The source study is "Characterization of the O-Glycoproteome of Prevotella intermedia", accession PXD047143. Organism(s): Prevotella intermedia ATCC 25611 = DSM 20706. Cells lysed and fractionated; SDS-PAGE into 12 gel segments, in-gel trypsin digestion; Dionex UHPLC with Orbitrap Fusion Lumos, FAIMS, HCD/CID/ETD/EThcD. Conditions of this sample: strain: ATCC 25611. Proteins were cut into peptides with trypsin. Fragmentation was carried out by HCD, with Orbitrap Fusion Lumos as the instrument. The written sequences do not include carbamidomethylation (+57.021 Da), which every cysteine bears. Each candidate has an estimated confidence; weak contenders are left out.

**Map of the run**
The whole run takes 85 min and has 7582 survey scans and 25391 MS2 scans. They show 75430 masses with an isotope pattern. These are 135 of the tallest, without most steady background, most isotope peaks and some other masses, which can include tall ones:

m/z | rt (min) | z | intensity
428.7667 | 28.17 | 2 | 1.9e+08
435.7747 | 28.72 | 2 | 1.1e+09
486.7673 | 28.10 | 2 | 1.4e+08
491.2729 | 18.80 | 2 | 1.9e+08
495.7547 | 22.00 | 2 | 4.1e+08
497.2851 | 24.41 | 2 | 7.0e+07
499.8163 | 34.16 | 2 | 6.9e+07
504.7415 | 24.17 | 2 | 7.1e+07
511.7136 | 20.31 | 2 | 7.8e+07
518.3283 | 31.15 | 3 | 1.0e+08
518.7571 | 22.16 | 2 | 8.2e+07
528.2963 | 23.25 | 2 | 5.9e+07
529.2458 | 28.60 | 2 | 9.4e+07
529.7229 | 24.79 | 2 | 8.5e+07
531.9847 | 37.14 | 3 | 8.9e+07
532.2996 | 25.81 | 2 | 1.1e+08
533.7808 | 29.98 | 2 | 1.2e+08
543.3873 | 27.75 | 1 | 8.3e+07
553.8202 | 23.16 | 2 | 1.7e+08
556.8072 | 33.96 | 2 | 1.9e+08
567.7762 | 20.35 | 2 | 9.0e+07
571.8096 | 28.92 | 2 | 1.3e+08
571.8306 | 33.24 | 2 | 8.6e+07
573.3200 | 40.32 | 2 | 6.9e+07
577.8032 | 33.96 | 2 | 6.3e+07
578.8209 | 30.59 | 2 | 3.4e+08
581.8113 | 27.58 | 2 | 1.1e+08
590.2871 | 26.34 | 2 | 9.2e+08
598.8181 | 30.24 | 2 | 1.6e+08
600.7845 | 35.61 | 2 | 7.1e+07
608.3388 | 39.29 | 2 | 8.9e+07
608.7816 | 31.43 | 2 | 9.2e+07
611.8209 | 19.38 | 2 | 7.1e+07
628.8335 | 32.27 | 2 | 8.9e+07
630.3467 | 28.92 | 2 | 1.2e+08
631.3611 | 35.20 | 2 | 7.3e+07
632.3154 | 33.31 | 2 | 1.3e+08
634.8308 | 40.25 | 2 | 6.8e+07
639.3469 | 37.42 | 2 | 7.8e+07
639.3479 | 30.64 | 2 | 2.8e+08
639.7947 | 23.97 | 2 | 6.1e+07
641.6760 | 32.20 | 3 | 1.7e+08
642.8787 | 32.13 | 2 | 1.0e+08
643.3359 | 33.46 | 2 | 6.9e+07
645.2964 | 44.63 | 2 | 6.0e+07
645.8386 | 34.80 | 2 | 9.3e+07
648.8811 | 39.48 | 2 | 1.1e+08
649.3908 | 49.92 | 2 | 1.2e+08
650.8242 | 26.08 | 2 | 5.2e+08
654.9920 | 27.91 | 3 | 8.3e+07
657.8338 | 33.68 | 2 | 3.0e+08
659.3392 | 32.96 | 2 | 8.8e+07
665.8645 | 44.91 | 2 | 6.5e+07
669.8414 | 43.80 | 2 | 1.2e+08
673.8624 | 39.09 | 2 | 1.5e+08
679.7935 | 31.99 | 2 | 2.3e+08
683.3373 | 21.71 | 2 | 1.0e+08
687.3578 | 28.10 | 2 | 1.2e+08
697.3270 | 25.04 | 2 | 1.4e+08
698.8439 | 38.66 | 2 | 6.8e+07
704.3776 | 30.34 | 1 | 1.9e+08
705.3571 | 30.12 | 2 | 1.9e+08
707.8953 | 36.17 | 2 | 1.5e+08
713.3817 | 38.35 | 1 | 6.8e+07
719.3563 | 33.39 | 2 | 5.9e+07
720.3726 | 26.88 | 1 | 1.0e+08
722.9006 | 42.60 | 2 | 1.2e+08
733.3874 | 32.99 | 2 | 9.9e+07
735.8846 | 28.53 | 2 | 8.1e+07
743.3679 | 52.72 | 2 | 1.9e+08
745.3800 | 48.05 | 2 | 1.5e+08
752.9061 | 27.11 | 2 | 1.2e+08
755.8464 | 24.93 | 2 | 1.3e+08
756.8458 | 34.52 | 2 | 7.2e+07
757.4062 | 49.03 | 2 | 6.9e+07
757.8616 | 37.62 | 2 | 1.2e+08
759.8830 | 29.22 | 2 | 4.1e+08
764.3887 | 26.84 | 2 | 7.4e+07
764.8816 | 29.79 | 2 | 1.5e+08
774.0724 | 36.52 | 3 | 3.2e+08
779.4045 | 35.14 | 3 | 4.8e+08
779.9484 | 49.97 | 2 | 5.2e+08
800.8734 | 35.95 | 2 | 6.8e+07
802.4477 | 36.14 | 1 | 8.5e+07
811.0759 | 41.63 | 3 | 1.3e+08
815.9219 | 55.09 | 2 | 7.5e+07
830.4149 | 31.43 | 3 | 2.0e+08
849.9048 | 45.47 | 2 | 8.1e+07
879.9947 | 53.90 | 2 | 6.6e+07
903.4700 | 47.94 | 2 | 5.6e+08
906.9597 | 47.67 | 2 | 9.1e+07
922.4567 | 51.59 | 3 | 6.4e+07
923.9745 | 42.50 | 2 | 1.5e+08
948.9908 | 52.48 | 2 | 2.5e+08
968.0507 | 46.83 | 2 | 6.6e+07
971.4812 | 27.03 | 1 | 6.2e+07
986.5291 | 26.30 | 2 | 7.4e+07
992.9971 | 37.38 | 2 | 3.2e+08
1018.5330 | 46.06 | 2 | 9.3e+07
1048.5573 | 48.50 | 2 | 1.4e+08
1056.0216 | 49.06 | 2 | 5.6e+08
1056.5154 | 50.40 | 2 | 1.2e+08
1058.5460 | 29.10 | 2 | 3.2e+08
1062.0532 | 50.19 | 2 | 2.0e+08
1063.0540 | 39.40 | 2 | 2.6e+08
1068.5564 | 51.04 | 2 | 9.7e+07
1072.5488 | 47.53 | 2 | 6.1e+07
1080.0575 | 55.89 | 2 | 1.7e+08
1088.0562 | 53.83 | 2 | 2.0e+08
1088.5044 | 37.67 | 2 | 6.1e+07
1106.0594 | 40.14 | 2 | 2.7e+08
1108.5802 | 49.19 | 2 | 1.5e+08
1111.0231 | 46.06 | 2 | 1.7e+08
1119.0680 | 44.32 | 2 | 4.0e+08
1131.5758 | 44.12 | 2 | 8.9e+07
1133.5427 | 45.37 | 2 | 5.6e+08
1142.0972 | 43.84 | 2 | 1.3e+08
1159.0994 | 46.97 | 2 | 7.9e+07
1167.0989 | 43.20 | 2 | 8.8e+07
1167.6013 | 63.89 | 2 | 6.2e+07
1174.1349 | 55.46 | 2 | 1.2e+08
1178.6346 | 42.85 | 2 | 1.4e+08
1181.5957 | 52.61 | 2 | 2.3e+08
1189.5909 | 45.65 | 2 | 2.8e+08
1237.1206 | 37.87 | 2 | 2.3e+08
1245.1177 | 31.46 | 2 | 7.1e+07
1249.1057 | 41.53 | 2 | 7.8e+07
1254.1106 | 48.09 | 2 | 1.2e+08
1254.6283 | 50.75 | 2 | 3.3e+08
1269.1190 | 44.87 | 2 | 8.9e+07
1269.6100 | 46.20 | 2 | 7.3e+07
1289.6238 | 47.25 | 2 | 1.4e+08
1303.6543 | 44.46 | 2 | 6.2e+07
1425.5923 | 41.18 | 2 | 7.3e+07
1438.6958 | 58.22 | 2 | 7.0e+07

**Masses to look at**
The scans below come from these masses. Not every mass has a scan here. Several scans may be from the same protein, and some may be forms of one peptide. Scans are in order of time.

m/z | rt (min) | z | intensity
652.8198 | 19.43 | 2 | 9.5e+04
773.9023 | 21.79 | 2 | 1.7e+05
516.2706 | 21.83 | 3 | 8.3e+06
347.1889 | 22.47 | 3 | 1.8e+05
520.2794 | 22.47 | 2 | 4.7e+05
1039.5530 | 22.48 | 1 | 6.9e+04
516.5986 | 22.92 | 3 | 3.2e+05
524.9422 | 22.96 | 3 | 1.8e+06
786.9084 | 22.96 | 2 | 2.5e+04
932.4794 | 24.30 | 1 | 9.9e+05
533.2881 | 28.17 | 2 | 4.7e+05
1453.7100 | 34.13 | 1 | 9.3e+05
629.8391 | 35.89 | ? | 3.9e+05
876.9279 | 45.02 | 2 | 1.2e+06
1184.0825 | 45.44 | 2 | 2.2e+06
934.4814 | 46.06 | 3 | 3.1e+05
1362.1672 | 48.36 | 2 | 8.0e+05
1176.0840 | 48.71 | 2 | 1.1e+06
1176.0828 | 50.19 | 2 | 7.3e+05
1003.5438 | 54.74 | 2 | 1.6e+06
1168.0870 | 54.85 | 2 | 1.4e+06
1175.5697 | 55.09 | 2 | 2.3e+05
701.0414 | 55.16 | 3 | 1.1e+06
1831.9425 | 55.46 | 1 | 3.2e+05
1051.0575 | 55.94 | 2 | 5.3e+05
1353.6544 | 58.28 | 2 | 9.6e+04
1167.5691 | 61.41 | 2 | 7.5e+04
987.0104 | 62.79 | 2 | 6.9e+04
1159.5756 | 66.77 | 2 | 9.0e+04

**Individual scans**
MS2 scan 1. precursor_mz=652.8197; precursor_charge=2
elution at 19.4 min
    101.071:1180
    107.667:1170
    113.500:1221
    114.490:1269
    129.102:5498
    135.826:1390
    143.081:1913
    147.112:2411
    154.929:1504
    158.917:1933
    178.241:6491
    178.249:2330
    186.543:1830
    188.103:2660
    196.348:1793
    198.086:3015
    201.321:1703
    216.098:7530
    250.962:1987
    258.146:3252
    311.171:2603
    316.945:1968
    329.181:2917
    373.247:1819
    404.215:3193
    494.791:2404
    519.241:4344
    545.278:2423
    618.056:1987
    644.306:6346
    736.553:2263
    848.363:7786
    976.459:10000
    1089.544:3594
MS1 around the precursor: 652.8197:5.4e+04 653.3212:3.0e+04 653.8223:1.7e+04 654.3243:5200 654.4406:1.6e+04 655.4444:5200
Interpreted peaks:
147.112 → y1+ +K
404.215 → y3+ +EQ
519.241 → y4+ +D
848.363 → y7+ +DVD
976.459 → y8+ +K
1089.544 → y9+ +L
545.278 → y9++
216.098 → b2+ +NT
329.181 → b3+ +L
129.102 → y1-H2O+
258.146 → y2-NH3+
198.086 → b2-H2O+
311.171 → b3-H2O+
188.103 → a2+
644.306 → prec-NH3++
101.071 → Q immonium
Candidate sequences:
#1 NTLKDVDDEQK	99%
From: Uncharacterized protein (CUB97_03205, A0A2G9IE17)

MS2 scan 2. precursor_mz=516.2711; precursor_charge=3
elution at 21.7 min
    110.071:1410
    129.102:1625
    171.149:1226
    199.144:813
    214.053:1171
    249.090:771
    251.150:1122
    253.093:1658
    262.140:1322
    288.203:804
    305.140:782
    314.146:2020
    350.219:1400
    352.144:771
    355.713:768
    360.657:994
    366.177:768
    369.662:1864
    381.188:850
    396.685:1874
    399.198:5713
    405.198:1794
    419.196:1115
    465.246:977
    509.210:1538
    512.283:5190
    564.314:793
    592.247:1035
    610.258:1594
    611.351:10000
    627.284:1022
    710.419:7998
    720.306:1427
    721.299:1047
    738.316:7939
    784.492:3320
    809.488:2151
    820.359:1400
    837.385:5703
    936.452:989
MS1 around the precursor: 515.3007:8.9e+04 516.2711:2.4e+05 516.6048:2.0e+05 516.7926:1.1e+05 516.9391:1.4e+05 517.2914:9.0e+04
Interpreted peaks:
262.140 → y2+ +DK
399.198 → y3+ +H
512.283 → y4+ +L
611.351 → y5+ +V
710.419 → y6+ +V
355.713 → y6++
809.488 → y7+ +V
509.210 → b5+
610.258 → b6+ +T
738.316 → b7+ +Q
369.662 → b7++
837.385 → b8+ +V
419.196 → b8++
936.452 → b9+ +V
129.102 → y1-H2O+
381.188 → y3-H2O+
592.247 → b6-H2O+
720.306 → b7-H2O+
360.657 → b7-H2O++
820.359 → b8-NH3+
171.149 → internal VV-CO
199.144 → internal VV
251.150 → internal LH
253.093 → internal HD
350.219 → internal VLH
366.177 → internal LHD
465.246 → internal VLHD
110.071 → H immonium
Candidate sequences:
#1 AGNHETQVVVLHDK	99%
From: Uncharacterized protein (CUB97_03205, A0A2G9IE17)

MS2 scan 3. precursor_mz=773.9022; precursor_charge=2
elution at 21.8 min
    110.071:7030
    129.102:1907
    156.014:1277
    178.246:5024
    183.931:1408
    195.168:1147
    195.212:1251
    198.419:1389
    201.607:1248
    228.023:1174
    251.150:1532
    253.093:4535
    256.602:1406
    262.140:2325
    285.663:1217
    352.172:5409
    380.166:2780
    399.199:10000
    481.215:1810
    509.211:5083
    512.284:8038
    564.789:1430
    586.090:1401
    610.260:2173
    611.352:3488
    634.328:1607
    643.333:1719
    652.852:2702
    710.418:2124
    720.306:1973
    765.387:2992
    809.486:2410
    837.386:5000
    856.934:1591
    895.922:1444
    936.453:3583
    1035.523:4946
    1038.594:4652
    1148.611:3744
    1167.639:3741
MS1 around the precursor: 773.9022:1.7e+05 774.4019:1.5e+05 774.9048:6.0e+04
The same neutral mass as scan 2, in a different charge state and at about the same time. The peaks in common include that scan's b8+, b9+, y2+, y3+, y4+, y5+, y6+ and y7+.
Interpreted peaks:
262.140 → y2+ +DK
399.199 → y3+ +H
512.284 → y4+ +L
611.352 → y5+ +V
710.418 → y6+ +V
809.486 → y7+ +V
1038.594 → y9+ +TQ
1167.639 → y10+ +E
652.852 → y11++ +H
380.166 → b4+
509.211 → b5+ +E
610.260 → b6+ +T
837.386 → b8+ +QV
936.453 → b9+ +V
1035.523 → b10+ +V
1148.611 → b11+ +L
643.333 → b12++ +H
129.102 → y1-H2O+
720.306 → b7-H2O+
634.328 → b12-H2O++
352.172 → a4+
481.215 → a5+
765.387 → prec-NH3++
251.150 → internal LH
253.093 → internal HD
110.071 → H immonium
Candidate sequences:
#1 AGNHETQVVVLHDK	99%
From: Uncharacterized protein (CUB97_03205, A0A2G9IE17)

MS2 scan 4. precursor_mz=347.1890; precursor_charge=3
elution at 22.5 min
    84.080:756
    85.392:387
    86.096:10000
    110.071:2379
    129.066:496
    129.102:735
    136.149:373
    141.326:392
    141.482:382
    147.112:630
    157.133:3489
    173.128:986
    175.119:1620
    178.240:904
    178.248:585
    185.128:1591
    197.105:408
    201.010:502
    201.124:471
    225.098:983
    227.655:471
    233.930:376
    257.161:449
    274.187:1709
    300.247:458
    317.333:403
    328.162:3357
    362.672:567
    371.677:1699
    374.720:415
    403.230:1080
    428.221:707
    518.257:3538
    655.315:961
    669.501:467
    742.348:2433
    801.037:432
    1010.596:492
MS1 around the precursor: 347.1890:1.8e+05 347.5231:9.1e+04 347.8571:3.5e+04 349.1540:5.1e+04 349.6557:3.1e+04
Interpreted peaks:
175.119 → y1+ +R
274.187 → y2+ +V
403.230 → y3+ +E
518.257 → y4+ +D
655.315 → y5+ +H
328.162 → y5++
742.348 → y6+ +S
371.677 → y6++
428.221 → y7++ +L
185.128 → b2+ +IA
257.161 → y2-NH3+
362.672 → y6-H2O++
157.133 → a2+
173.128 → internal LS-CO
197.105 → internal SH-CO
201.124 → internal LS
225.098 → internal SH
86.096 → L/I immonium
110.071 → H immonium
Candidate sequences:
#1 IALSHDEVR	99%
From: Uncharacterized protein (CUB97_03205, A0A2G9IE17)

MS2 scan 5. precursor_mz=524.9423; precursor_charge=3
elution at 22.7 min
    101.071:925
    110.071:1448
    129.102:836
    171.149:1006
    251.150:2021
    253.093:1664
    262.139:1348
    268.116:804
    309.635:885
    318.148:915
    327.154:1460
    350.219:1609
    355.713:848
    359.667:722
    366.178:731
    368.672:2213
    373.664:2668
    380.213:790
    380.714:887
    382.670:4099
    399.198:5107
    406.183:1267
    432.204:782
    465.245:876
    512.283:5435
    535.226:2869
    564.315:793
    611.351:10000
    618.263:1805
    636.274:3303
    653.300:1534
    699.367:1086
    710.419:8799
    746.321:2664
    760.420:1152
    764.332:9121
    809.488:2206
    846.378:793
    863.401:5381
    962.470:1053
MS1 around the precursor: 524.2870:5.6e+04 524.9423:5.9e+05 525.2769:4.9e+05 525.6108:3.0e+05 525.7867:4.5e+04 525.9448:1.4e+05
Compared with scan 2, this peptide measures about 26.01 Da heavier. Recurring here: that scan's y2+, y3+, y4+, y5+, y6+, y6++ and y7+. Moved by the same mass, divided by the ion's charge: scan 2's b5+ to 535.226, b6+ to 636.274, b7+ to 764.332, b7++ to 382.670, b8+ to 863.401.
Interpreted peaks:
262.139 → y2+ +DK
399.198 → y3+ +H
512.283 → y4+ +L
611.351 → y5+ +V
710.419 → y6+ +V
355.713 → y6++
809.488 → y7+ +V
406.183 → b4+
535.226 → b5+ +E
268.116 → b5++
636.274 → b6+ +T
764.332 → b7+ +Q
382.670 → b7++
863.401 → b8+ +V
432.204 → b8++
962.470 → b9+ +V
129.102 → y1-H2O+
618.263 → b6-H2O+
309.635 → b6-H2O++
746.321 → b7-H2O+
373.664 → b7-H2O++
846.378 → b8-NH3+
251.150 → internal LH
253.093 → internal HD
350.219 → internal VLH
366.178 → internal LHD
465.245 → internal VLHD
101.071 → Q immonium
110.071 → H immonium
Candidate sequences:
#1 [Delta:H(2)C(2)]-AGNHETQVVVLHDK	85%
From: Uncharacterized protein (CUB97_03205, A0A2G9IE17)

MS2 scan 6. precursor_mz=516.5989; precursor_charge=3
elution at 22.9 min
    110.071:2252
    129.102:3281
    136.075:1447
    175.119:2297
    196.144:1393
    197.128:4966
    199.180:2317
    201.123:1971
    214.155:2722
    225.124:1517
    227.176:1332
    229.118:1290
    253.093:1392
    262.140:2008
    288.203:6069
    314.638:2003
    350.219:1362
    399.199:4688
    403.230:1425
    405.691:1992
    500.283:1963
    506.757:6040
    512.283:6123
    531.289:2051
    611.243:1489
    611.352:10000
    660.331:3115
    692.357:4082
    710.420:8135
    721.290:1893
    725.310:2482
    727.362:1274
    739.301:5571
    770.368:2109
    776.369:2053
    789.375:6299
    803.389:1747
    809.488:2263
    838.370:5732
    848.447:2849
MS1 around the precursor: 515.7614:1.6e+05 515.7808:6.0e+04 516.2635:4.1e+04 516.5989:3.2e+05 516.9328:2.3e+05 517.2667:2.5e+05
Against scan 2, the neutral mass is about 0.98 Da heavier. The peaks in common include that scan's y2+, y3+, y4+, y5+, y6+ and y7+. Shifted by that mass: that scan's b6+ to 611.243, b7+ to 739.301, b8+ to 838.370.
Interpreted peaks:
262.140 → y2+ +DK
399.199 → y3+ +H
512.283 → y4+ +L
611.352 → y5+ +V
710.420 → y6+ +V
809.488 → y7+ +V
611.243 → b6+
739.301 → b7+ +Q
838.370 → b8+ +V
129.102 → y1-H2O+
721.290 → b7-H2O+
253.093 → internal N[Deamidated]H
350.219 → internal VLH
110.071 → H immonium
Candidate sequences:
#1 AGN[Deamidated]HETQVVVLHDK	85%
From: Uncharacterized protein (CUB97_03205, A0A2G9IE17)

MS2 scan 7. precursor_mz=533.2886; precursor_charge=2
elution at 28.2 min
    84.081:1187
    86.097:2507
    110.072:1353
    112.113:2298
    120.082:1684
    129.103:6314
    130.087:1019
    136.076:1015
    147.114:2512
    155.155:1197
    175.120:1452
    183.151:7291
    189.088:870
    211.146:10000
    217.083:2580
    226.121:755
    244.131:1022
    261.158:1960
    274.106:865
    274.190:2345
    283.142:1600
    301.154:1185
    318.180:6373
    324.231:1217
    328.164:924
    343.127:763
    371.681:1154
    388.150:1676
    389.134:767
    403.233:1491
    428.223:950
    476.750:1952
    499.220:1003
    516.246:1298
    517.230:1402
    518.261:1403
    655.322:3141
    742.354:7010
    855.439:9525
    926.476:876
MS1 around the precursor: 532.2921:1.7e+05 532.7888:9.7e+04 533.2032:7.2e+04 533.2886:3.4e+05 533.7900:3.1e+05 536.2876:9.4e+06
Compared with scan 4, this peptide measures about 26.02 Da heavier. Recurring here: that scan's y2+, y3+, y4+, y5+, y5++, y6+, y6++ and y7++. Moved by the same mass: that scan's b2+ to 211.146.
Interpreted peaks:
175.120 → y1+ +R
274.190 → y2+ +V
403.233 → y3+ +E
518.261 → y4+ +D
655.322 → y5+ +H
328.164 → y5++
742.354 → y6+ +S
371.681 → y6++
855.439 → y7+ +L
428.223 → y7++
926.476 → y8+ +A
211.146 → b2+ +[Delta:H(2)C(2)]-IA
324.231 → b3+ +L
112.113 → a1+
183.151 → a2+
86.097 → L/I immonium
110.072 → H immonium
Candidate sequences:
#1 [Delta:H(2)C(2)]-IALSHDEVR	85%
From: Uncharacterized protein (CUB97_03205, A0A2G9IE17)

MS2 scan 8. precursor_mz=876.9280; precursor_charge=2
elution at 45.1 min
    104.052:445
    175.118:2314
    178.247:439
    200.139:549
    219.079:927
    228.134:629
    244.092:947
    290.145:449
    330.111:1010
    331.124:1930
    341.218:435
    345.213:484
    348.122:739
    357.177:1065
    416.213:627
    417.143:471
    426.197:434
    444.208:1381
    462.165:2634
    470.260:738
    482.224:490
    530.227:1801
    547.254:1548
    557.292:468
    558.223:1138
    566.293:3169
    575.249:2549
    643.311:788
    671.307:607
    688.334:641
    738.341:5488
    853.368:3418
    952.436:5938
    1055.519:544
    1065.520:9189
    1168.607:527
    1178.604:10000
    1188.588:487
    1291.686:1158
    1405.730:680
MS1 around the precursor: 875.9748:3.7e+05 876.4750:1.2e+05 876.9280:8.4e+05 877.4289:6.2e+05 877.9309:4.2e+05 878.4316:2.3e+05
Interpreted peaks:
175.118 → y1+ +R
290.145 → y2+ +D
566.293 → y4+ +YI
738.341 → y6+ +GD
853.368 → y7+ +D
952.436 → y8+ +V
1065.520 → y9+ +I
1178.604 → y10+ +I
1291.686 → y11+ +I
1405.730 → y12+ +N
219.079 → b2+ +MS
348.122 → b3+ +E
462.165 → b4+ +N
575.249 → b5+ +I
688.334 → b6+ +I
330.111 → b3-H2O+
558.223 → b5-NH3+
671.307 → b6-NH3+
547.254 → a5+
200.139 → internal NI-CO
228.134 → internal NI
244.092 → internal EN
331.124 → internal SEN
341.218 → internal NII
357.177 → internal ENI
444.208 → internal SENI
470.260 → internal ENII
104.052 → M immonium
Candidate sequences:
#1 MSENIIIVDGDYIDR	99%
From: Uncharacterized protein (CUB97_03205, A0A2G9IE17)

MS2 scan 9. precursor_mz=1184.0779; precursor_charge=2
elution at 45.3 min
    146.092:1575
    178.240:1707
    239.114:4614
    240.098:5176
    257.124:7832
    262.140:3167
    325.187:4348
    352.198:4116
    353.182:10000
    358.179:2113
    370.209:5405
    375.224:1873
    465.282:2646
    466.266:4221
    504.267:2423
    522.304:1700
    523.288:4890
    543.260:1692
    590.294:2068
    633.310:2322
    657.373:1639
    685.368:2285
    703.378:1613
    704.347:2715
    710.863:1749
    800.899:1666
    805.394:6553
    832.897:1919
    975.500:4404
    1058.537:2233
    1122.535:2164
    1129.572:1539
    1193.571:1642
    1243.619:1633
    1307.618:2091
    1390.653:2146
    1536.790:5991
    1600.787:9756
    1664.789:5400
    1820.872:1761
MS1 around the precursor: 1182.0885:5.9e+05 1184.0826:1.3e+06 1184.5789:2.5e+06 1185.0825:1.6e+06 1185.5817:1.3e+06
Interpreted peaks:
262.140 → y2+ +DK
375.224 → y3+ +I
504.267 → y4+ +E
633.310 → y5+ +E
704.347 → y6+ +A
805.394 → y7+ +T
975.500 → y9+ +GI
1122.535 → y10+ +M[Oxidation]
1193.571 → y11+ +A
1307.618 → y12+ +N
1664.789 → y15+ +PLM[Oxidation]
832.897 → y15++
257.124 → b2+ +QQ
370.209 → b3+ +I
703.378 → b6+ +LGY
1058.537 → y10-CH4SO+
1129.572 → y11-CH4SO+
1243.619 → y12-CH4SO+
1390.653 → y13-CH4SO+
1600.787 → y15-CH4SO+
800.899 → y15-CH4SO++
1820.872 → y17-CH4SO+
239.114 → b2-H2O+
240.098 → b2-NH3+
352.198 → b3-H2O+
353.182 → b3-NH3+
465.282 → b4-H2O+
466.266 → b4-NH3+
522.304 → b5-H2O+
523.288 → b5-NH3+
685.368 → b6-H2O+
358.179 → internal PLM[Oxidation]
543.260 → internal PLM[Oxidation]NA
Candidate sequences:
#1 QQILGYPLM[Oxidation]NAM[Oxidation]GITAEEIDK	99%
From: Uncharacterized protein (CUB97_03205, A0A2G9IE17)

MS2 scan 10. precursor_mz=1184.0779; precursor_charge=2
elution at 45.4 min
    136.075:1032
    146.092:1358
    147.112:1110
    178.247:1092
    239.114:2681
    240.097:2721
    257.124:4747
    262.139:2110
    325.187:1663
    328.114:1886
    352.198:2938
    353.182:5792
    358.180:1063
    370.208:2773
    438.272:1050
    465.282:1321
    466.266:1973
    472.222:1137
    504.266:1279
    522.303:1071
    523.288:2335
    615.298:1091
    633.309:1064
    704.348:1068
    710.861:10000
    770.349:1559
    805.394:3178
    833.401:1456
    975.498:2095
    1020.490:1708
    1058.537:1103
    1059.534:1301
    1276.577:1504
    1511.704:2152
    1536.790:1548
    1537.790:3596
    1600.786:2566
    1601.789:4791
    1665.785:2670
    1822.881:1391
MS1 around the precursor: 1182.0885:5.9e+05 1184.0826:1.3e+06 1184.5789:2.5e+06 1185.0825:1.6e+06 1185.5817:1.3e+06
The same precursor as scan 9 and at about the same time. Recurring here: scan 9's b2+, b3+, y2+, y4+, y5+, y6+, y7+ and y9+.
Interpreted peaks:
147.112 → y1+ +K
262.139 → y2+ +D
504.266 → y4+ +EI
633.309 → y5+ +E
704.348 → y6+ +A
805.394 → y7+ +T
975.498 → y9+ +GI
257.124 → b2+ +QQ
370.208 → b3+ +I
615.298 → y5-H2O+
1058.537 → y10-CH4SO+
1600.786 → y15-CH4SO+
239.114 → b2-H2O+
240.097 → b2-NH3+
352.198 → b3-H2O+
353.182 → b3-NH3+
465.282 → b4-H2O+
466.266 → b4-NH3+
522.303 → b5-H2O+
523.288 → b5-NH3+
358.180 → internal PLM[Oxidation]
472.222 → internal PLM[Oxidation]N
136.075 → Y immonium
1059.534 → y10-CH4SO+ M+1
1601.789 → y15-CH4SO+ M+1
Candidate sequences:
#1 QQILGYPLM[Oxidation]NAM[Oxidation]GITAEEIDK	85%
From: Uncharacterized protein (CUB97_03205, A0A2G9IE17)

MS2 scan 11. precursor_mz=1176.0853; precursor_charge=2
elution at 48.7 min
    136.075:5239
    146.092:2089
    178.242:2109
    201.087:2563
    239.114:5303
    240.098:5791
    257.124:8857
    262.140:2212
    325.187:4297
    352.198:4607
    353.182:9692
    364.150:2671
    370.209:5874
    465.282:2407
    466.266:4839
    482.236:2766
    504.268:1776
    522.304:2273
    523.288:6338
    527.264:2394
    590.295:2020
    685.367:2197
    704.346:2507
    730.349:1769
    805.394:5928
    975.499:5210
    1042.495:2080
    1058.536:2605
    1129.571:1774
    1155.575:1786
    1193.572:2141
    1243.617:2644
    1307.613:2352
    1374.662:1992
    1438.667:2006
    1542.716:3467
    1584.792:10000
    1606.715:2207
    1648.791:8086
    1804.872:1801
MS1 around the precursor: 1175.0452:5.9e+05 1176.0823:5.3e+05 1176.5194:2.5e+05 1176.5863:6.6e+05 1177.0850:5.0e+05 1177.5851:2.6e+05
Against scan 9, the neutral mass is about 15.99 Da lighter. Shared peaks include scan 9's b3+, y2+, y4+, y6+, y7+, y9+, y11+ and y12+. Shifted by that mass: that scan's y15+ to 1648.791.
Interpreted peaks:
262.140 → y2+ +DK
504.268 → y4+ +EI
704.346 → y6+ +AE
805.394 → y7+ +T
975.499 → y9+ +GI
1193.572 → y11+ +AM[Oxidation]
1307.613 → y12+ +N
1438.667 → y13+ +M
1648.791 → y15+ +PL
257.124 → b2+ +QQ
370.209 → b3+ +I
1058.536 → y10-CH4SO+
1129.571 → y11-CH4SO+
1243.617 → y12-CH4SO+
1374.662 → y13-CH4SO+
1584.792 → y15-CH4SO+
1804.872 → y17-CH4SO+
239.114 → b2-H2O+
240.098 → b2-NH3+
352.198 → b3-H2O+
353.182 → b3-NH3+
465.282 → b4-H2O+
466.266 → b4-NH3+
522.304 → b5-H2O+
523.288 → b5-NH3+
685.367 → b6-H2O+
201.087 → internal AE
527.264 → internal PLMNA
136.075 → Y immonium
Candidate sequences:
#1 QQILGYPLMNAM[Oxidation]GITAEEIDK	99%
From: Uncharacterized protein (CUB97_03205, A0A2G9IE17)

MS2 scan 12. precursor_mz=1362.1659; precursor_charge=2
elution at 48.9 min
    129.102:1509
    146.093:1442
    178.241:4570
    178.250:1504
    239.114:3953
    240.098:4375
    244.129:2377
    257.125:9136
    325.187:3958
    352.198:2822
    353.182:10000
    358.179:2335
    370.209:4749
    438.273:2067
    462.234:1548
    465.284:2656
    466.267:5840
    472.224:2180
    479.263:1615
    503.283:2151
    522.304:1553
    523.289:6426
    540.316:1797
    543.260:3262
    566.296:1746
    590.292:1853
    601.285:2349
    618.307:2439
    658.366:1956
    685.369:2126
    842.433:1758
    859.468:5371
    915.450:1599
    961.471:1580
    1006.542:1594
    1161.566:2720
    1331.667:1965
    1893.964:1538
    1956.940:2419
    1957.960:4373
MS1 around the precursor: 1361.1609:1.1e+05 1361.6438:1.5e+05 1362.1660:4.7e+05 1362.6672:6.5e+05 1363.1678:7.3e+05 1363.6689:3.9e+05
Against scan 9, this peptide measures about 356.18 Da heavier. Shared peaks include scan 9's b2+ and b3+. Moved by the same mass: scan 9's y2+ to 618.307 (y5+ here), y7+ to 1161.566 (y10+ here), y9+ to 1331.667 (y12+ here).
Interpreted peaks:
503.283 → y4+
618.307 → y5+ +D
1161.566 → y10+
1331.667 → y12+ +GI
257.125 → b2+ +QQ
370.209 → b3+ +I
540.316 → b5+ +LG
601.285 → y5-NH3+
842.433 → y7-H2O+
239.114 → b2-H2O+
240.098 → b2-NH3+
352.198 → b3-H2O+
353.182 → b3-NH3+
465.284 → b4-H2O+
466.267 → b4-NH3+
522.304 → b5-H2O+
523.289 → b5-NH3+
685.369 → b6-H2O+
244.129 → internal DK
358.179 → internal PLM[Oxidation]
472.224 → internal PLM[Oxidation]N
543.260 → internal PLM[Oxidation]NA
Candidate sequences:
#1 QQILGYPLM[Oxidation]NAM[Oxidation]GITAEEIDKNIE	90%
From: Uncharacterized protein (CUB97_03205, A0A2G9IE17)

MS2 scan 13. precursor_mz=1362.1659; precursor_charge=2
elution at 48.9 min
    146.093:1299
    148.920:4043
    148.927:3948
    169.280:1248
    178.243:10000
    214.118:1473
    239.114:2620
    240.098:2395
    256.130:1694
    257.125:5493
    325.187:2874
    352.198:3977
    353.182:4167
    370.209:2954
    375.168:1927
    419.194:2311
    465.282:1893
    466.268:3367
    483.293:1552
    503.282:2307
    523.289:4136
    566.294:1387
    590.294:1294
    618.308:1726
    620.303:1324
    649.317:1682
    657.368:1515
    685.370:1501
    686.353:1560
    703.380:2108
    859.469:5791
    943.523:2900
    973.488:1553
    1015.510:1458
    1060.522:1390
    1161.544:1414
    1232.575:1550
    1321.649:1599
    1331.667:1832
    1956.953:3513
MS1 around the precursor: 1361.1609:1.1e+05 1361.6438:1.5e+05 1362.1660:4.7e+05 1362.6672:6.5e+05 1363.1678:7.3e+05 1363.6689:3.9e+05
The same precursor as scan 12 and at about the same time. Shared peaks include that scan's b2+, b3+, y4+, y5+ and y12+.
Interpreted peaks:
503.282 → y4+
618.308 → y5+ +D
1060.522 → y9+
1331.667 → y12+ +GIT
257.125 → b2+ +QQ
370.209 → b3+ +I
483.293 → b4+ +L
703.380 → b6+ +GY
1956.953 → y18-CH4SO+
239.114 → b2-H2O+
240.098 → b2-NH3+
352.198 → b3-H2O+
353.182 → b3-NH3+
465.282 → b4-H2O+
466.268 → b4-NH3+
523.289 → b5-NH3+
685.370 → b6-H2O+
686.353 → b6-NH3+
375.168 → internal LM[Oxidation]N
419.194 → internal M[Oxidation]GIT
Candidate sequences:
#1 QQILGYPLM[Oxidation]NAM[Oxidation]GITAEEIDKNIE	90%
From: Uncharacterized protein (CUB97_03205, A0A2G9IE17)

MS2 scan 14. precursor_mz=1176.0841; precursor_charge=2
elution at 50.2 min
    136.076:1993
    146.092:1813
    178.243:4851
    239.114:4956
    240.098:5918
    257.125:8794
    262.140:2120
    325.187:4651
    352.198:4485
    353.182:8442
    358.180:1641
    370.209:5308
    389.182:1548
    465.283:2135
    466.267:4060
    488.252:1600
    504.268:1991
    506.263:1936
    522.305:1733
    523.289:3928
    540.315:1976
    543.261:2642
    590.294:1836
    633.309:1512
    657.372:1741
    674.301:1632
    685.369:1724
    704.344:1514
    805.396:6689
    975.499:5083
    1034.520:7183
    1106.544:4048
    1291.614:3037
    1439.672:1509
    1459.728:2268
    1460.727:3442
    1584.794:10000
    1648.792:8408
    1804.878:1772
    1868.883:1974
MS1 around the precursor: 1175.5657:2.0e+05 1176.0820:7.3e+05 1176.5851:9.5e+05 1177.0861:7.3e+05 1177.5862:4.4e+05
Same precursor as scan 11, but 2 min later. A modification may sit on another residue here, which would move the fragments between the two sites. Recurring here: that scan's b2+, b3+, y2+, y4+, y6+, y7+, y9+ and y15+.
Interpreted peaks:
262.140 → y2+ +DK
504.268 → y4+ +EI
633.309 → y5+ +E
704.344 → y6+ +A
805.396 → y7+ +T
975.499 → y9+ +GI
1106.544 → y10+ +M
1291.614 → y12+ +NA
1648.792 → y15+ +PLM[Oxidation]
1868.883 → y17+ +GY
257.125 → b2+ +QQ
370.209 → b3+ +I
540.315 → b5+ +LG
1584.794 → y15-CH4SO+
1804.878 → y17-CH4SO+
239.114 → b2-H2O+
240.098 → b2-NH3+
352.198 → b3-H2O+
353.182 → b3-NH3+
465.283 → b4-H2O+
466.267 → b4-NH3+
522.305 → b5-H2O+
523.289 → b5-NH3+
685.369 → b6-H2O+
358.180 → internal PLM[Oxidation]
543.261 → internal PLM[Oxidation]NA
674.301 → internal PLM[Oxidation]NAM
136.076 → Y immonium
Candidate sequences:
#1 QQILGYPLM[Oxidation]NAMGITAEEIDK	99%
From: Uncharacterized protein (CUB97_03205, A0A2G9IE17)

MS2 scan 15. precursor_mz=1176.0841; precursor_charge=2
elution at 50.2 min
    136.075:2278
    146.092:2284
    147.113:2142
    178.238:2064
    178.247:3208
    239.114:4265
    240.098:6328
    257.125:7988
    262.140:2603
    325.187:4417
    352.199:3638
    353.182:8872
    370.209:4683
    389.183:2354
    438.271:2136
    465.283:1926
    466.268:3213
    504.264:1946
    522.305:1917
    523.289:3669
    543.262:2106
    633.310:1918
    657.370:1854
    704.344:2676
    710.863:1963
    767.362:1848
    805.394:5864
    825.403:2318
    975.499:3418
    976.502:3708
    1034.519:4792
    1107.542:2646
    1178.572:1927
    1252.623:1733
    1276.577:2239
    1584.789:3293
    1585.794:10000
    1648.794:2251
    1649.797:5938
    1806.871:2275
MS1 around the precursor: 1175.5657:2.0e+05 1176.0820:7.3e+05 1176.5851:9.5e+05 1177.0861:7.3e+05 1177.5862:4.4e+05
The same precursor as scan 14 and at about the same time. Shared peaks include that scan's b3+, y2+, y4+, y5+, y6+, y7+, y9+ and y15+.
Interpreted peaks:
147.113 → y1+ +K
262.140 → y2+ +D
504.264 → y4+ +EI
633.310 → y5+ +E
704.344 → y6+ +A
805.394 → y7+ +T
975.499 → y9+ +GI
1648.794 → y15+
257.125 → b2+ +QQ
370.209 → b3+ +I
767.362 → y14-H2O++
1584.789 → y15-CH4SO+
239.114 → b2-H2O+
240.098 → b2-NH3+
352.199 → b3-H2O+
353.182 → b3-NH3+
465.283 → b4-H2O+
466.268 → b4-NH3+
522.305 → b5-H2O+
523.289 → b5-NH3+
543.262 → internal PLM[Oxidation]NA
136.075 → Y immonium
976.502 → y9+ M+1
Candidate sequences:
#1 QQILGYPLM[Oxidation]NAMGITAEEIDK	60%
#2 QQILGYPLMNAM[Oxidation]GITAEEIDK	35%
From: Uncharacterized protein (CUB97_03205, A0A2G9IE17)

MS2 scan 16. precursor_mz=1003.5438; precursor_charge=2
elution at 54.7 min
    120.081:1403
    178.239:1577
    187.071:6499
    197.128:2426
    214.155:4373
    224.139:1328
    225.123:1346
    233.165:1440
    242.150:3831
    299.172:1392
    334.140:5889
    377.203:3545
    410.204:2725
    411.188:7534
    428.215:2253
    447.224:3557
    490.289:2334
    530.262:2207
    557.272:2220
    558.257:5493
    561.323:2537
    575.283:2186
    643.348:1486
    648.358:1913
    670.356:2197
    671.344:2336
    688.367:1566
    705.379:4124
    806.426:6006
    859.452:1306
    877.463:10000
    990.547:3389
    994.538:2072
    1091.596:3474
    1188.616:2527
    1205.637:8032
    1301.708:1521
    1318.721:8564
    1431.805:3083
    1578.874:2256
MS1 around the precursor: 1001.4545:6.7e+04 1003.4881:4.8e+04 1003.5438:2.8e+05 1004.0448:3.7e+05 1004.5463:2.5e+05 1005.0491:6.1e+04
Interpreted peaks:
377.203 → y3+ +TEK
490.289 → y4+ +L
561.323 → y5+ +A
648.358 → y6+ +S
705.379 → y7+ +G
806.426 → y8+ +T
877.463 → y9+ +A
990.547 → y10+ +I
1091.596 → y11+ +T
1205.637 → y12+ +N
1318.721 → y13+ +I
1431.805 → y14+ +I
1578.874 → y15+ +F
242.150 → b2+ +QL
299.172 → b3+ +G
428.215 → b4+ +E
575.283 → b5+ +F
688.367 → b6+ +I
1301.708 → b12+
859.452 → y9-H2O+
1188.616 → y12-NH3+
224.139 → b2-H2O+
225.123 → b2-NH3+
410.204 → b4-H2O+
411.188 → b4-NH3+
557.272 → b5-H2O+
558.257 → b5-NH3+
670.356 → b6-H2O+
671.344 → b6-NH3+
214.155 → a2+
994.538 → prec-H2O++
187.071 → internal GE
334.140 → internal GEF
447.224 → internal LGEF
120.081 → F immonium
Candidate sequences:
#1 QLGEFIINTIATGSALTEK	99%
From: Uncharacterized protein (CUB97_03205, A0A2G9IE17)

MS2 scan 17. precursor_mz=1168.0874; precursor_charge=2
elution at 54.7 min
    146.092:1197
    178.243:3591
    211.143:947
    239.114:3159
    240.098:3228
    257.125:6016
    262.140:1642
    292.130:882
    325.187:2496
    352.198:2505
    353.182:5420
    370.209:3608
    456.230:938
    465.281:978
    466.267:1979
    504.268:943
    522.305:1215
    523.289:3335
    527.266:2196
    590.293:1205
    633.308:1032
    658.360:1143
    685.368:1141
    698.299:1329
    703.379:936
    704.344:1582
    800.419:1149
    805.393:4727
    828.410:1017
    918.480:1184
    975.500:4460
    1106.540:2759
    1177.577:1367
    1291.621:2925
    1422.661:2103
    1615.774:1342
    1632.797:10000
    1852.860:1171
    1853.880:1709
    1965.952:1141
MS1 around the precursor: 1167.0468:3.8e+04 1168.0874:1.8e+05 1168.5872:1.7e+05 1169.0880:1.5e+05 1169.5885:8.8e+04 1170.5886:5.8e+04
Compared with scan 14, the neutral mass is about 15.99 Da lighter. Shared peaks include scan 14's y2+, y4+, y5+, y6+, y7+, y9+, y10+ and y12+. Shifted by that mass: scan 14's y15+ to 1632.797.
Interpreted peaks:
262.140 → y2+ +DK
504.268 → y4+ +EI
633.308 → y5+ +E
704.344 → y6+ +A
805.393 → y7+ +T
918.480 → y8+ +I
975.500 → y9+ +G
1106.540 → y10+ +M
1177.577 → y11+ +A
1291.621 → y12+ +N
1422.661 → y13+ +M
1632.797 → y15+ +PL
1965.952 → y18+ +LGY
257.125 → b2+ +QQ
370.209 → b3+ +I
703.379 → b6+ +LGY
1615.774 → y15-NH3+
239.114 → b2-H2O+
240.098 → b2-NH3+
352.198 → b3-H2O+
353.182 → b3-NH3+
465.281 → b4-H2O+
466.267 → b4-NH3+
522.305 → b5-H2O+
523.289 → b5-NH3+
685.368 → b6-H2O+
211.143 → internal PL
456.230 → internal PLMN
527.266 → internal PLMNA
Candidate sequences:
#1 QQILGYPLMNAMGITAEEIDK	99%
From: Uncharacterized protein (CUB97_03205, A0A2G9IE17)

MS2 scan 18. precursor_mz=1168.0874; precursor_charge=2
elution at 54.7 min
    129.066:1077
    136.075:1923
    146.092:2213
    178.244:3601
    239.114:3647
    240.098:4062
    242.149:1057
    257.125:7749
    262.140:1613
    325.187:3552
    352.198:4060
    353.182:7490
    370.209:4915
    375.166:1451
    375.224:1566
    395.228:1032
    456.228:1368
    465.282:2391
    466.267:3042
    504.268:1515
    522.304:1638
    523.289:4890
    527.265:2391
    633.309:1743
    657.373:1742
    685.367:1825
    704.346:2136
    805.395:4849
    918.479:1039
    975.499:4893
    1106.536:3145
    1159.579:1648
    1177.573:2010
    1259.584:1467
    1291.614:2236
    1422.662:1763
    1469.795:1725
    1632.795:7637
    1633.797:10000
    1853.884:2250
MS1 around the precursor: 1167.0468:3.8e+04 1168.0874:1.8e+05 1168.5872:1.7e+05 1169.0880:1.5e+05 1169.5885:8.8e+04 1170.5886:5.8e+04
Same precursor as scan 17 and at about the same time. The peaks in common include that scan's y7+, y8+, y9+, y10+, y11+, y12+, y13+ and y15+.
Interpreted peaks:
262.140 → y2+ +DK
375.224 → y3+ +I
504.268 → y4+ +E
633.309 → y5+ +E
704.346 → y6+ +A
805.395 → y7+ +T
918.479 → y8+ +I
975.499 → y9+ +G
1106.536 → y10+ +M
1177.573 → y11+ +A
1291.614 → y12+ +N
1422.662 → y13+ +M
1632.795 → y15+ +PL
257.125 → b2+ +QQ
370.209 → b3+ +I
239.114 → b2-H2O+
240.098 → b2-NH3+
352.198 → b3-H2O+
353.182 → b3-NH3+
465.282 → b4-H2O+
466.267 → b4-NH3+
522.304 → b5-H2O+
523.289 → b5-NH3+
685.367 → b6-H2O+
1159.579 → prec-NH3++
242.149 → internal QI
456.228 → internal PLMN
527.265 → internal PLMNA
136.075 → Y immonium
1633.797 → y15+ M+1
Candidate sequences:
#1 QQILGYPLMNAMGITAEEIDK	99%
From: Uncharacterized protein (CUB97_03205, A0A2G9IE17)

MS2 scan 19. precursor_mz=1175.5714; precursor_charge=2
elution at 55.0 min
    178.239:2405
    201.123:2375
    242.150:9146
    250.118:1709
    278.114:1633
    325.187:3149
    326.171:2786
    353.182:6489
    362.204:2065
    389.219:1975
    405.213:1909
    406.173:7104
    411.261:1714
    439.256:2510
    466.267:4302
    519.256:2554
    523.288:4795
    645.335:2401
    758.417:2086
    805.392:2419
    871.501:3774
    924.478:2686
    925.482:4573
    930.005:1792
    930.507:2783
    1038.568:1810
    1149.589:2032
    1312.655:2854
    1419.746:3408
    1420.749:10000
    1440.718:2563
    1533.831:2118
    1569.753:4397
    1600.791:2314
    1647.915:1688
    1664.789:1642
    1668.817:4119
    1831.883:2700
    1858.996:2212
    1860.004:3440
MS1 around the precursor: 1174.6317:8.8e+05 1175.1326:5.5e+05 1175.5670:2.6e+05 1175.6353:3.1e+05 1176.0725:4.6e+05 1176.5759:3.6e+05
Interpreted peaks:
805.392 → y7+
1664.789 → y15+
353.182 → b3+ +[Gln->pyro-Glu]-QQI
466.267 → b4+ +L
523.288 → b5+ +G
1600.791 → y15-CH4SO+
325.187 → a3+
Candidate sequences:
#1 [Gln->pyro-Glu]-QQILGYPLM[Oxidation]NAM[Oxidation]GITAEEIDK	90%
From: Uncharacterized protein (CUB97_03205, A0A2G9IE17)
Another precursor seems to contribute: IQFTPDLLPADVIGTQIYSQK, charge 2, m/z 1174.13; its peaks: b2+ 242.150, y3+ 362.204, b3+ 389.219, y8+ 924.478, y13+ 1419.746

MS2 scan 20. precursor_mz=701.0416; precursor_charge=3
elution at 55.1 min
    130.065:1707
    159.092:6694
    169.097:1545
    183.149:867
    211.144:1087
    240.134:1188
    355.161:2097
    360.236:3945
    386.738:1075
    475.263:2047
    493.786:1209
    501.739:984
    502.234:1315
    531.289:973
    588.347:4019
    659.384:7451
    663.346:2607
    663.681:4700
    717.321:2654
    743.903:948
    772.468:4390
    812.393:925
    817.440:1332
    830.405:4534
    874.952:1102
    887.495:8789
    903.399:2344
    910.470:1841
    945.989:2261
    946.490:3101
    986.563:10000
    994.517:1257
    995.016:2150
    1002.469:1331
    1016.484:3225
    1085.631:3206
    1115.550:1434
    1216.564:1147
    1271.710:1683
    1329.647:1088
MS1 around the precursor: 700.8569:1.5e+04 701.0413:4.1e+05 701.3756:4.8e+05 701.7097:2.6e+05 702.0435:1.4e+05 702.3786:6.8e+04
Interpreted peaks:
588.347 → y5+
772.468 → y7+ +AL
386.738 → y7++
169.097 → b2+ +PA
240.134 → b3+ +A
355.161 → b4+ +D
502.234 → b5+ +F
717.321 → b7+ +SQ
903.399 → b8+ +W
1002.469 → b9+ +V
1216.564 → b11+ +VD
1329.647 → b12+ +I
159.092 → W immonium
Candidate sequences:
#1 PAADFSQWVVDIALDGRLK	98%
From: Uncharacterized protein (CUB97_03205, A0A2G9IE17)

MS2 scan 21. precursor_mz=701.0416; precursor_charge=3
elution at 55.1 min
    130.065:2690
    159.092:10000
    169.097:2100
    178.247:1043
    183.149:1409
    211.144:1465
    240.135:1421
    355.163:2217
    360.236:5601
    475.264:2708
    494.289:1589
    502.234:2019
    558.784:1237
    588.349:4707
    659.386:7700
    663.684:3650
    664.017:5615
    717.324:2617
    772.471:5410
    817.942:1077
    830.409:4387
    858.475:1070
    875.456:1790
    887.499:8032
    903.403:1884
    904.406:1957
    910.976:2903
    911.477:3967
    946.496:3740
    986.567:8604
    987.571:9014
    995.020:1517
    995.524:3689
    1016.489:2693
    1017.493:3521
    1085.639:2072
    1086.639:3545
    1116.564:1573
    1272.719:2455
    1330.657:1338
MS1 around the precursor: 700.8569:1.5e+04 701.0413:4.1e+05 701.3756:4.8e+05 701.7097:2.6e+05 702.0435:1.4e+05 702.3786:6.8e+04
The same precursor as scan 20 and at about the same time. Recurring here: that scan's b2+, b3+, b4+, b5+, b7+, b8+, y5+ and y7+.
Interpreted peaks:
588.349 → y5+
772.471 → y7+ +AL
169.097 → b2+ +PA
240.135 → b3+ +A
355.163 → b4+ +D
502.234 → b5+ +F
717.324 → b7+ +SQ
903.403 → b8+ +W
159.092 → W immonium
904.406 → b8+ M+1
Candidate sequences:
#1 PAADFSQWVVDIALDGRLK	85%
From: Uncharacterized protein (CUB97_03205, A0A2G9IE17)

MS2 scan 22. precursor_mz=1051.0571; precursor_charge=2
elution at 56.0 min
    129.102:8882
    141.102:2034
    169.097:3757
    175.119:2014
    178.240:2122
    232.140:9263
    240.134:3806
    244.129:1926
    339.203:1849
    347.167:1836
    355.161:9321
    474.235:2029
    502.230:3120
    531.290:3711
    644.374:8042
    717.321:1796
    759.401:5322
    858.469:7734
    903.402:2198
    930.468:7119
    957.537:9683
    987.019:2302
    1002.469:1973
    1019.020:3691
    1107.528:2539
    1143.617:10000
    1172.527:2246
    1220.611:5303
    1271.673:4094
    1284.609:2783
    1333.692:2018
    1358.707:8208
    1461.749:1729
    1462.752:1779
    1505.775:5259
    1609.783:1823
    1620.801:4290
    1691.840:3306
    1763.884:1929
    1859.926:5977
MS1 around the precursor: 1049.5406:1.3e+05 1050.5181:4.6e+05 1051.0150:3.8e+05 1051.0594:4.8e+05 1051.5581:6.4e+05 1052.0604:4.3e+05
Interpreted peaks:
175.119 → y1+ +R
232.140 → y2+ +G
347.167 → y3+ +D
531.290 → y5+ +AL
644.374 → y6+ +I
759.401 → y7+ +D
858.469 → y8+ +V
957.537 → y9+ +V
1143.617 → y10+ +W
1271.673 → y11+ +Q
1358.707 → y12+ +S
1505.775 → y13+ +F
1620.801 → y14+ +D
1691.840 → y15+ +A
1859.926 → y17+ +PA
930.468 → y17++
987.019 → y18++ +I
141.102 → internal PA-CO
169.097 → internal PA
240.134 → internal PAA
355.161 → internal PAAD
502.230 → internal PAADF
Candidate sequences:
#1 KIPAADFSQWVVDIALDGR	99%
From: Uncharacterized protein (CUB97_03205, A0A2G9IE17)

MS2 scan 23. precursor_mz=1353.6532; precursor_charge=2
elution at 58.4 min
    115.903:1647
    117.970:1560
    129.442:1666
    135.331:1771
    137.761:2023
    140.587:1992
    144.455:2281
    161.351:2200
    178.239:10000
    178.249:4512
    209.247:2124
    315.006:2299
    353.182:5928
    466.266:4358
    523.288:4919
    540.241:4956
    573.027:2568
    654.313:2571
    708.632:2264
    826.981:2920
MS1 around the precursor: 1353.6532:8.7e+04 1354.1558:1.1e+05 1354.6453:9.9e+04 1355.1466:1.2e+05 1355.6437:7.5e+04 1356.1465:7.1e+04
Relative to scan 19, this peptide measures about 356.16 Da heavier. Shared peaks include that scan's b3+, b4+ and b5+.
Interpreted peaks:
353.182 → b3+ +[Gln->pyro-Glu]-QQI
466.266 → b4+ +L
523.288 → b5+ +G
Candidate sequences:
#1 [Gln->pyro-Glu]-QQILGYPLM[Oxidation]NAM[Oxidation]GITAEEIDKNIE	60%
From: Uncharacterized protein (CUB97_03205, A0A2G9IE17), if the peptide is right

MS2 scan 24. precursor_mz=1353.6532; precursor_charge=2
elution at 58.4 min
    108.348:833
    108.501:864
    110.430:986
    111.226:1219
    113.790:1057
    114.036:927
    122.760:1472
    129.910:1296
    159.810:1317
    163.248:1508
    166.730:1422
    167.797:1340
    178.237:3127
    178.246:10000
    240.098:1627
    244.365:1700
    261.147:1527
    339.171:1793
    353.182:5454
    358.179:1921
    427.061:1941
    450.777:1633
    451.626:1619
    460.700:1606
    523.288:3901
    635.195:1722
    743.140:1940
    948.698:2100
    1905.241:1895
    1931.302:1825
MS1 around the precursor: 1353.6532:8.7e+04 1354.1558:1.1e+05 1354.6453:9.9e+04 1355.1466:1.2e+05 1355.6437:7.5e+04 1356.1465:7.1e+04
Relative to scan 12, this peptide measures about 17.03 Da lighter. Shifted by that mass: scan 12's b2+ to 240.098, b3+ to 353.182, b5+ to 523.288.
Interpreted peaks:
261.147 → y2+ +IE
240.098 → b2+ +[Gln->pyro-Glu]-QQ
353.182 → b3+ +I
523.288 → b5+ +LG
358.179 → internal PLM[Oxidation]
Candidate sequences:
#1 [Gln->pyro-Glu]-QQILGYPLM[Oxidation]NAM[Oxidation]GITAEEIDKNIE	60%
From: Uncharacterized protein (CUB97_03205, A0A2G9IE17), if the peptide is right

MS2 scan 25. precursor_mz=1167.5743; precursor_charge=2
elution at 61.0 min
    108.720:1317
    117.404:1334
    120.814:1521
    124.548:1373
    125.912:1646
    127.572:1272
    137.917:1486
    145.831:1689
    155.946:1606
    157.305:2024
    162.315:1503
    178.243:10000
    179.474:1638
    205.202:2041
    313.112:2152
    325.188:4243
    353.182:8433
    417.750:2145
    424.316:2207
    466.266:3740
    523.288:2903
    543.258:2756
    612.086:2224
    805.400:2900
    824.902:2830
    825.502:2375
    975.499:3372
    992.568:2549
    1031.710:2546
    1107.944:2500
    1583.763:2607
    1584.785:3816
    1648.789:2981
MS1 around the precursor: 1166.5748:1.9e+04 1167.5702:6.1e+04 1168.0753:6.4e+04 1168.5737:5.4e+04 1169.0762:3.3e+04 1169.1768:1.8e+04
Interpreted peaks:
805.400 → y7+
975.499 → y9+ +GI
1648.789 → y15+
824.902 → y15++
353.182 → b3+ +[Gln->pyro-Glu]-QQI
466.266 → b4+ +L
523.288 → b5+ +G
1584.785 → y15-CH4SO+
325.188 → a3+
543.258 → internal PLM[Oxidation]NA
Candidate sequences:
#1 [Gln->pyro-Glu]-QQILGYPLM[Oxidation]NAMGITAEEIDK	50%
#2 [Gln->pyro-Glu]-QQILGYPLMNAM[Oxidation]GITAEEIDK	40%
From: Uncharacterized protein (CUB97_03205, A0A2G9IE17)

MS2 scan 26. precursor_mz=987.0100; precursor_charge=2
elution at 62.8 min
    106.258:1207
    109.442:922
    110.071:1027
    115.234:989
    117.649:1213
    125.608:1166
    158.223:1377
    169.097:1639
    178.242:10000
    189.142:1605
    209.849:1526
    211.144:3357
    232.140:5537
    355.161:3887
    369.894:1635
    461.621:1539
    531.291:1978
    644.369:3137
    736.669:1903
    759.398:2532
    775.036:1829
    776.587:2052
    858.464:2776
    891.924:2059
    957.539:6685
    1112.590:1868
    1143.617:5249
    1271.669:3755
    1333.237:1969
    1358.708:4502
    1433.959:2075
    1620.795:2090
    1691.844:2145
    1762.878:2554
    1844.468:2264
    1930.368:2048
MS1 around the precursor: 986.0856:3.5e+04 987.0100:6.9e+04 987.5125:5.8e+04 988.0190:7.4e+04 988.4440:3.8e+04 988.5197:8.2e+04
Relative to scan 22, the neutral mass is about 128.09 Da lighter. The peaks in common include that scan's y7+, y8+, y9+, y10+, y11+, y12+, y14+ and y15+.
Interpreted peaks:
232.140 → y2+ +GR
531.291 → y5+ +ALD
644.369 → y6+ +I
759.398 → y7+ +D
858.464 → y8+ +V
957.539 → y9+ +V
1143.617 → y10+ +W
1271.669 → y11+ +Q
1358.708 → y12+ +S
1620.795 → y14+ +DF
1691.844 → y15+ +A
1762.878 → y16+ +A
211.144 → b2+ +IP
169.097 → internal PA
355.161 → internal PAAD
Candidate sequences:
#1 IPAADFSQWVVDIALDGR	99%
From: Uncharacterized protein (CUB97_03205, A0A2G9IE17)

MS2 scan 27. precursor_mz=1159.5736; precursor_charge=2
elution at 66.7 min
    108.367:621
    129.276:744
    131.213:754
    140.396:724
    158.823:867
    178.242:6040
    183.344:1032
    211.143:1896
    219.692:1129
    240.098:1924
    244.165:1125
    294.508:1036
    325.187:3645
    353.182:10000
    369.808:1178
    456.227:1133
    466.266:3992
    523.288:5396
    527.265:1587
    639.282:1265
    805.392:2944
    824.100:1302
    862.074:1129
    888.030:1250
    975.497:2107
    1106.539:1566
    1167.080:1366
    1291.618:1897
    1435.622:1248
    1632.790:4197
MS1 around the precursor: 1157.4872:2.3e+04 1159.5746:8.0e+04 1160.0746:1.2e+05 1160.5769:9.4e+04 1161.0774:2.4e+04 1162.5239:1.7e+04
Relative to scan 17, the neutral mass is about 17.03 Da lighter. The peaks in common include scan 17's y7+, y9+, y10+, y12+ and y15+. Shifted by that mass: scan 17's b2+ to 240.098, b3+ to 353.182.
Interpreted peaks:
805.392 → y7+
975.497 → y9+ +GI
1106.539 → y10+ +M
1291.618 → y12+ +NA
1632.790 → y15+ +PLM
240.098 → b2+ +[Gln->pyro-Glu]-QQ
353.182 → b3+ +I
466.266 → b4+ +L
523.288 → b5+ +G
325.187 → a3+
211.143 → internal PL
456.227 → internal PLMN
527.265 → internal PLMNA
Candidate sequences:
#1 [Gln->pyro-Glu]-QQILGYPLMNAMGITAEEIDK	90%
From: Uncharacterized protein (CUB97_03205, A0A2G9IE17)

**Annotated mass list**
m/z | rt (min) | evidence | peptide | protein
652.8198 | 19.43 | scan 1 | NTLKDVDDEQK | Uncharacterized protein (A0A2G9IE17)
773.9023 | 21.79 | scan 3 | AGNHETQVVVLHDK | Uncharacterized protein (A0A2G9IE17)
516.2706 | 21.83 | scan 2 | AGNHETQVVVLHDK | Uncharacterized protein (A0A2G9IE17)
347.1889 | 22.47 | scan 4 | IALSHDEVR | Uncharacterized protein (A0A2G9IE17)
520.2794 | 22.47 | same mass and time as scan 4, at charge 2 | IALSHDEVR | Uncharacterized protein (A0A2G9IE17)
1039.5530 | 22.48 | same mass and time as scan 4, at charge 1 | IALSHDEVR | Uncharacterized protein (A0A2G9IE17)
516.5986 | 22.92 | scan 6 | AGN[Deamidated]HETQVVVLHDK | Uncharacterized protein (A0A2G9IE17)
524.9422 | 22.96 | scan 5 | [Delta:H(2)C(2)]-AGNHETQVVVLHDK | Uncharacterized protein (A0A2G9IE17)
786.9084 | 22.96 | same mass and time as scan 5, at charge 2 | [Delta:H(2)C(2)]-AGNHETQVVVLHDK | Uncharacterized protein (A0A2G9IE17)
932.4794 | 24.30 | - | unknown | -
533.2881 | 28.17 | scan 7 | [Delta:H(2)C(2)]-IALSHDEVR | Uncharacterized protein (A0A2G9IE17)
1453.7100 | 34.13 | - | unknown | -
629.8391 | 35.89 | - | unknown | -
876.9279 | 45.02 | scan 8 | MSENIIIVDGDYIDR | Uncharacterized protein (A0A2G9IE17)
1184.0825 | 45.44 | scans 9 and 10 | QQILGYPLM[Oxidation]NAM[Oxidation]GITAEEIDK | Uncharacterized protein (A0A2G9IE17)
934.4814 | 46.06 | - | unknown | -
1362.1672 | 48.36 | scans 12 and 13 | QQILGYPLM[Oxidation]NAM[Oxidation]GITAEEIDKNIE | Uncharacterized protein (A0A2G9IE17)
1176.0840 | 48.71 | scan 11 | QQILGYPLMNAM[Oxidation]GITAEEIDK | Uncharacterized protein (A0A2G9IE17)
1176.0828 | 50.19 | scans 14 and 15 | QQILGYPLM[Oxidation]NAMGITAEEIDK | Uncharacterized protein (A0A2G9IE17)
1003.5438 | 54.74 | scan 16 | QLGEFIINTIATGSALTEK | Uncharacterized protein (A0A2G9IE17)
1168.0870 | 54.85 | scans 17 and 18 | QQILGYPLMNAMGITAEEIDK | Uncharacterized protein (A0A2G9IE17)
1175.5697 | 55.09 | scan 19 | [Gln->pyro-Glu]-QQILGYPLM[Oxidation]NAM[Oxidation]GITAEEIDK | Uncharacterized protein (A0A2G9IE17)
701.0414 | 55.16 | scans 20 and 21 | PAADFSQWVVDIALDGRLK | Uncharacterized protein (A0A2G9IE17)
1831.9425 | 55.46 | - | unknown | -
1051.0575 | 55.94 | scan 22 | KIPAADFSQWVVDIALDGR | Uncharacterized protein (A0A2G9IE17)
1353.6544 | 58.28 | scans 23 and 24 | [Gln->pyro-Glu]-QQILGYPLM[Oxidation]NAM[Oxidation]GITAEEIDKNIE (uncertain) | Uncharacterized protein (A0A2G9IE17), if the peptide is right
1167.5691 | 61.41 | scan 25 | [Gln->pyro-Glu]-QQILGYPLM[Oxidation]NAMGITAEEIDK (site uncertain) | Uncharacterized protein (A0A2G9IE17)
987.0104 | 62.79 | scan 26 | IPAADFSQWVVDIALDGR | Uncharacterized protein (A0A2G9IE17)
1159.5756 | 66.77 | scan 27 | [Gln->pyro-Glu]-QQILGYPLMNAMGITAEEIDK | Uncharacterized protein (A0A2G9IE17)

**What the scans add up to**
- Scans 1, 2, 3, 4, 5, 6, 7, 8, 9, 10, 11, 12, 13, 14, 15, 16, 17, 18, 19, 20, 21, 22, 25, 26 and 27: 10 peptides of Uncharacterized protein (CUB97_03205, A0A2G9IE17). These scans cover residues 11-25, 41-75, 101-119, 129-137, 156-166 and 183-206 of its 206 residues. Scans 23 and 24 may belong here too.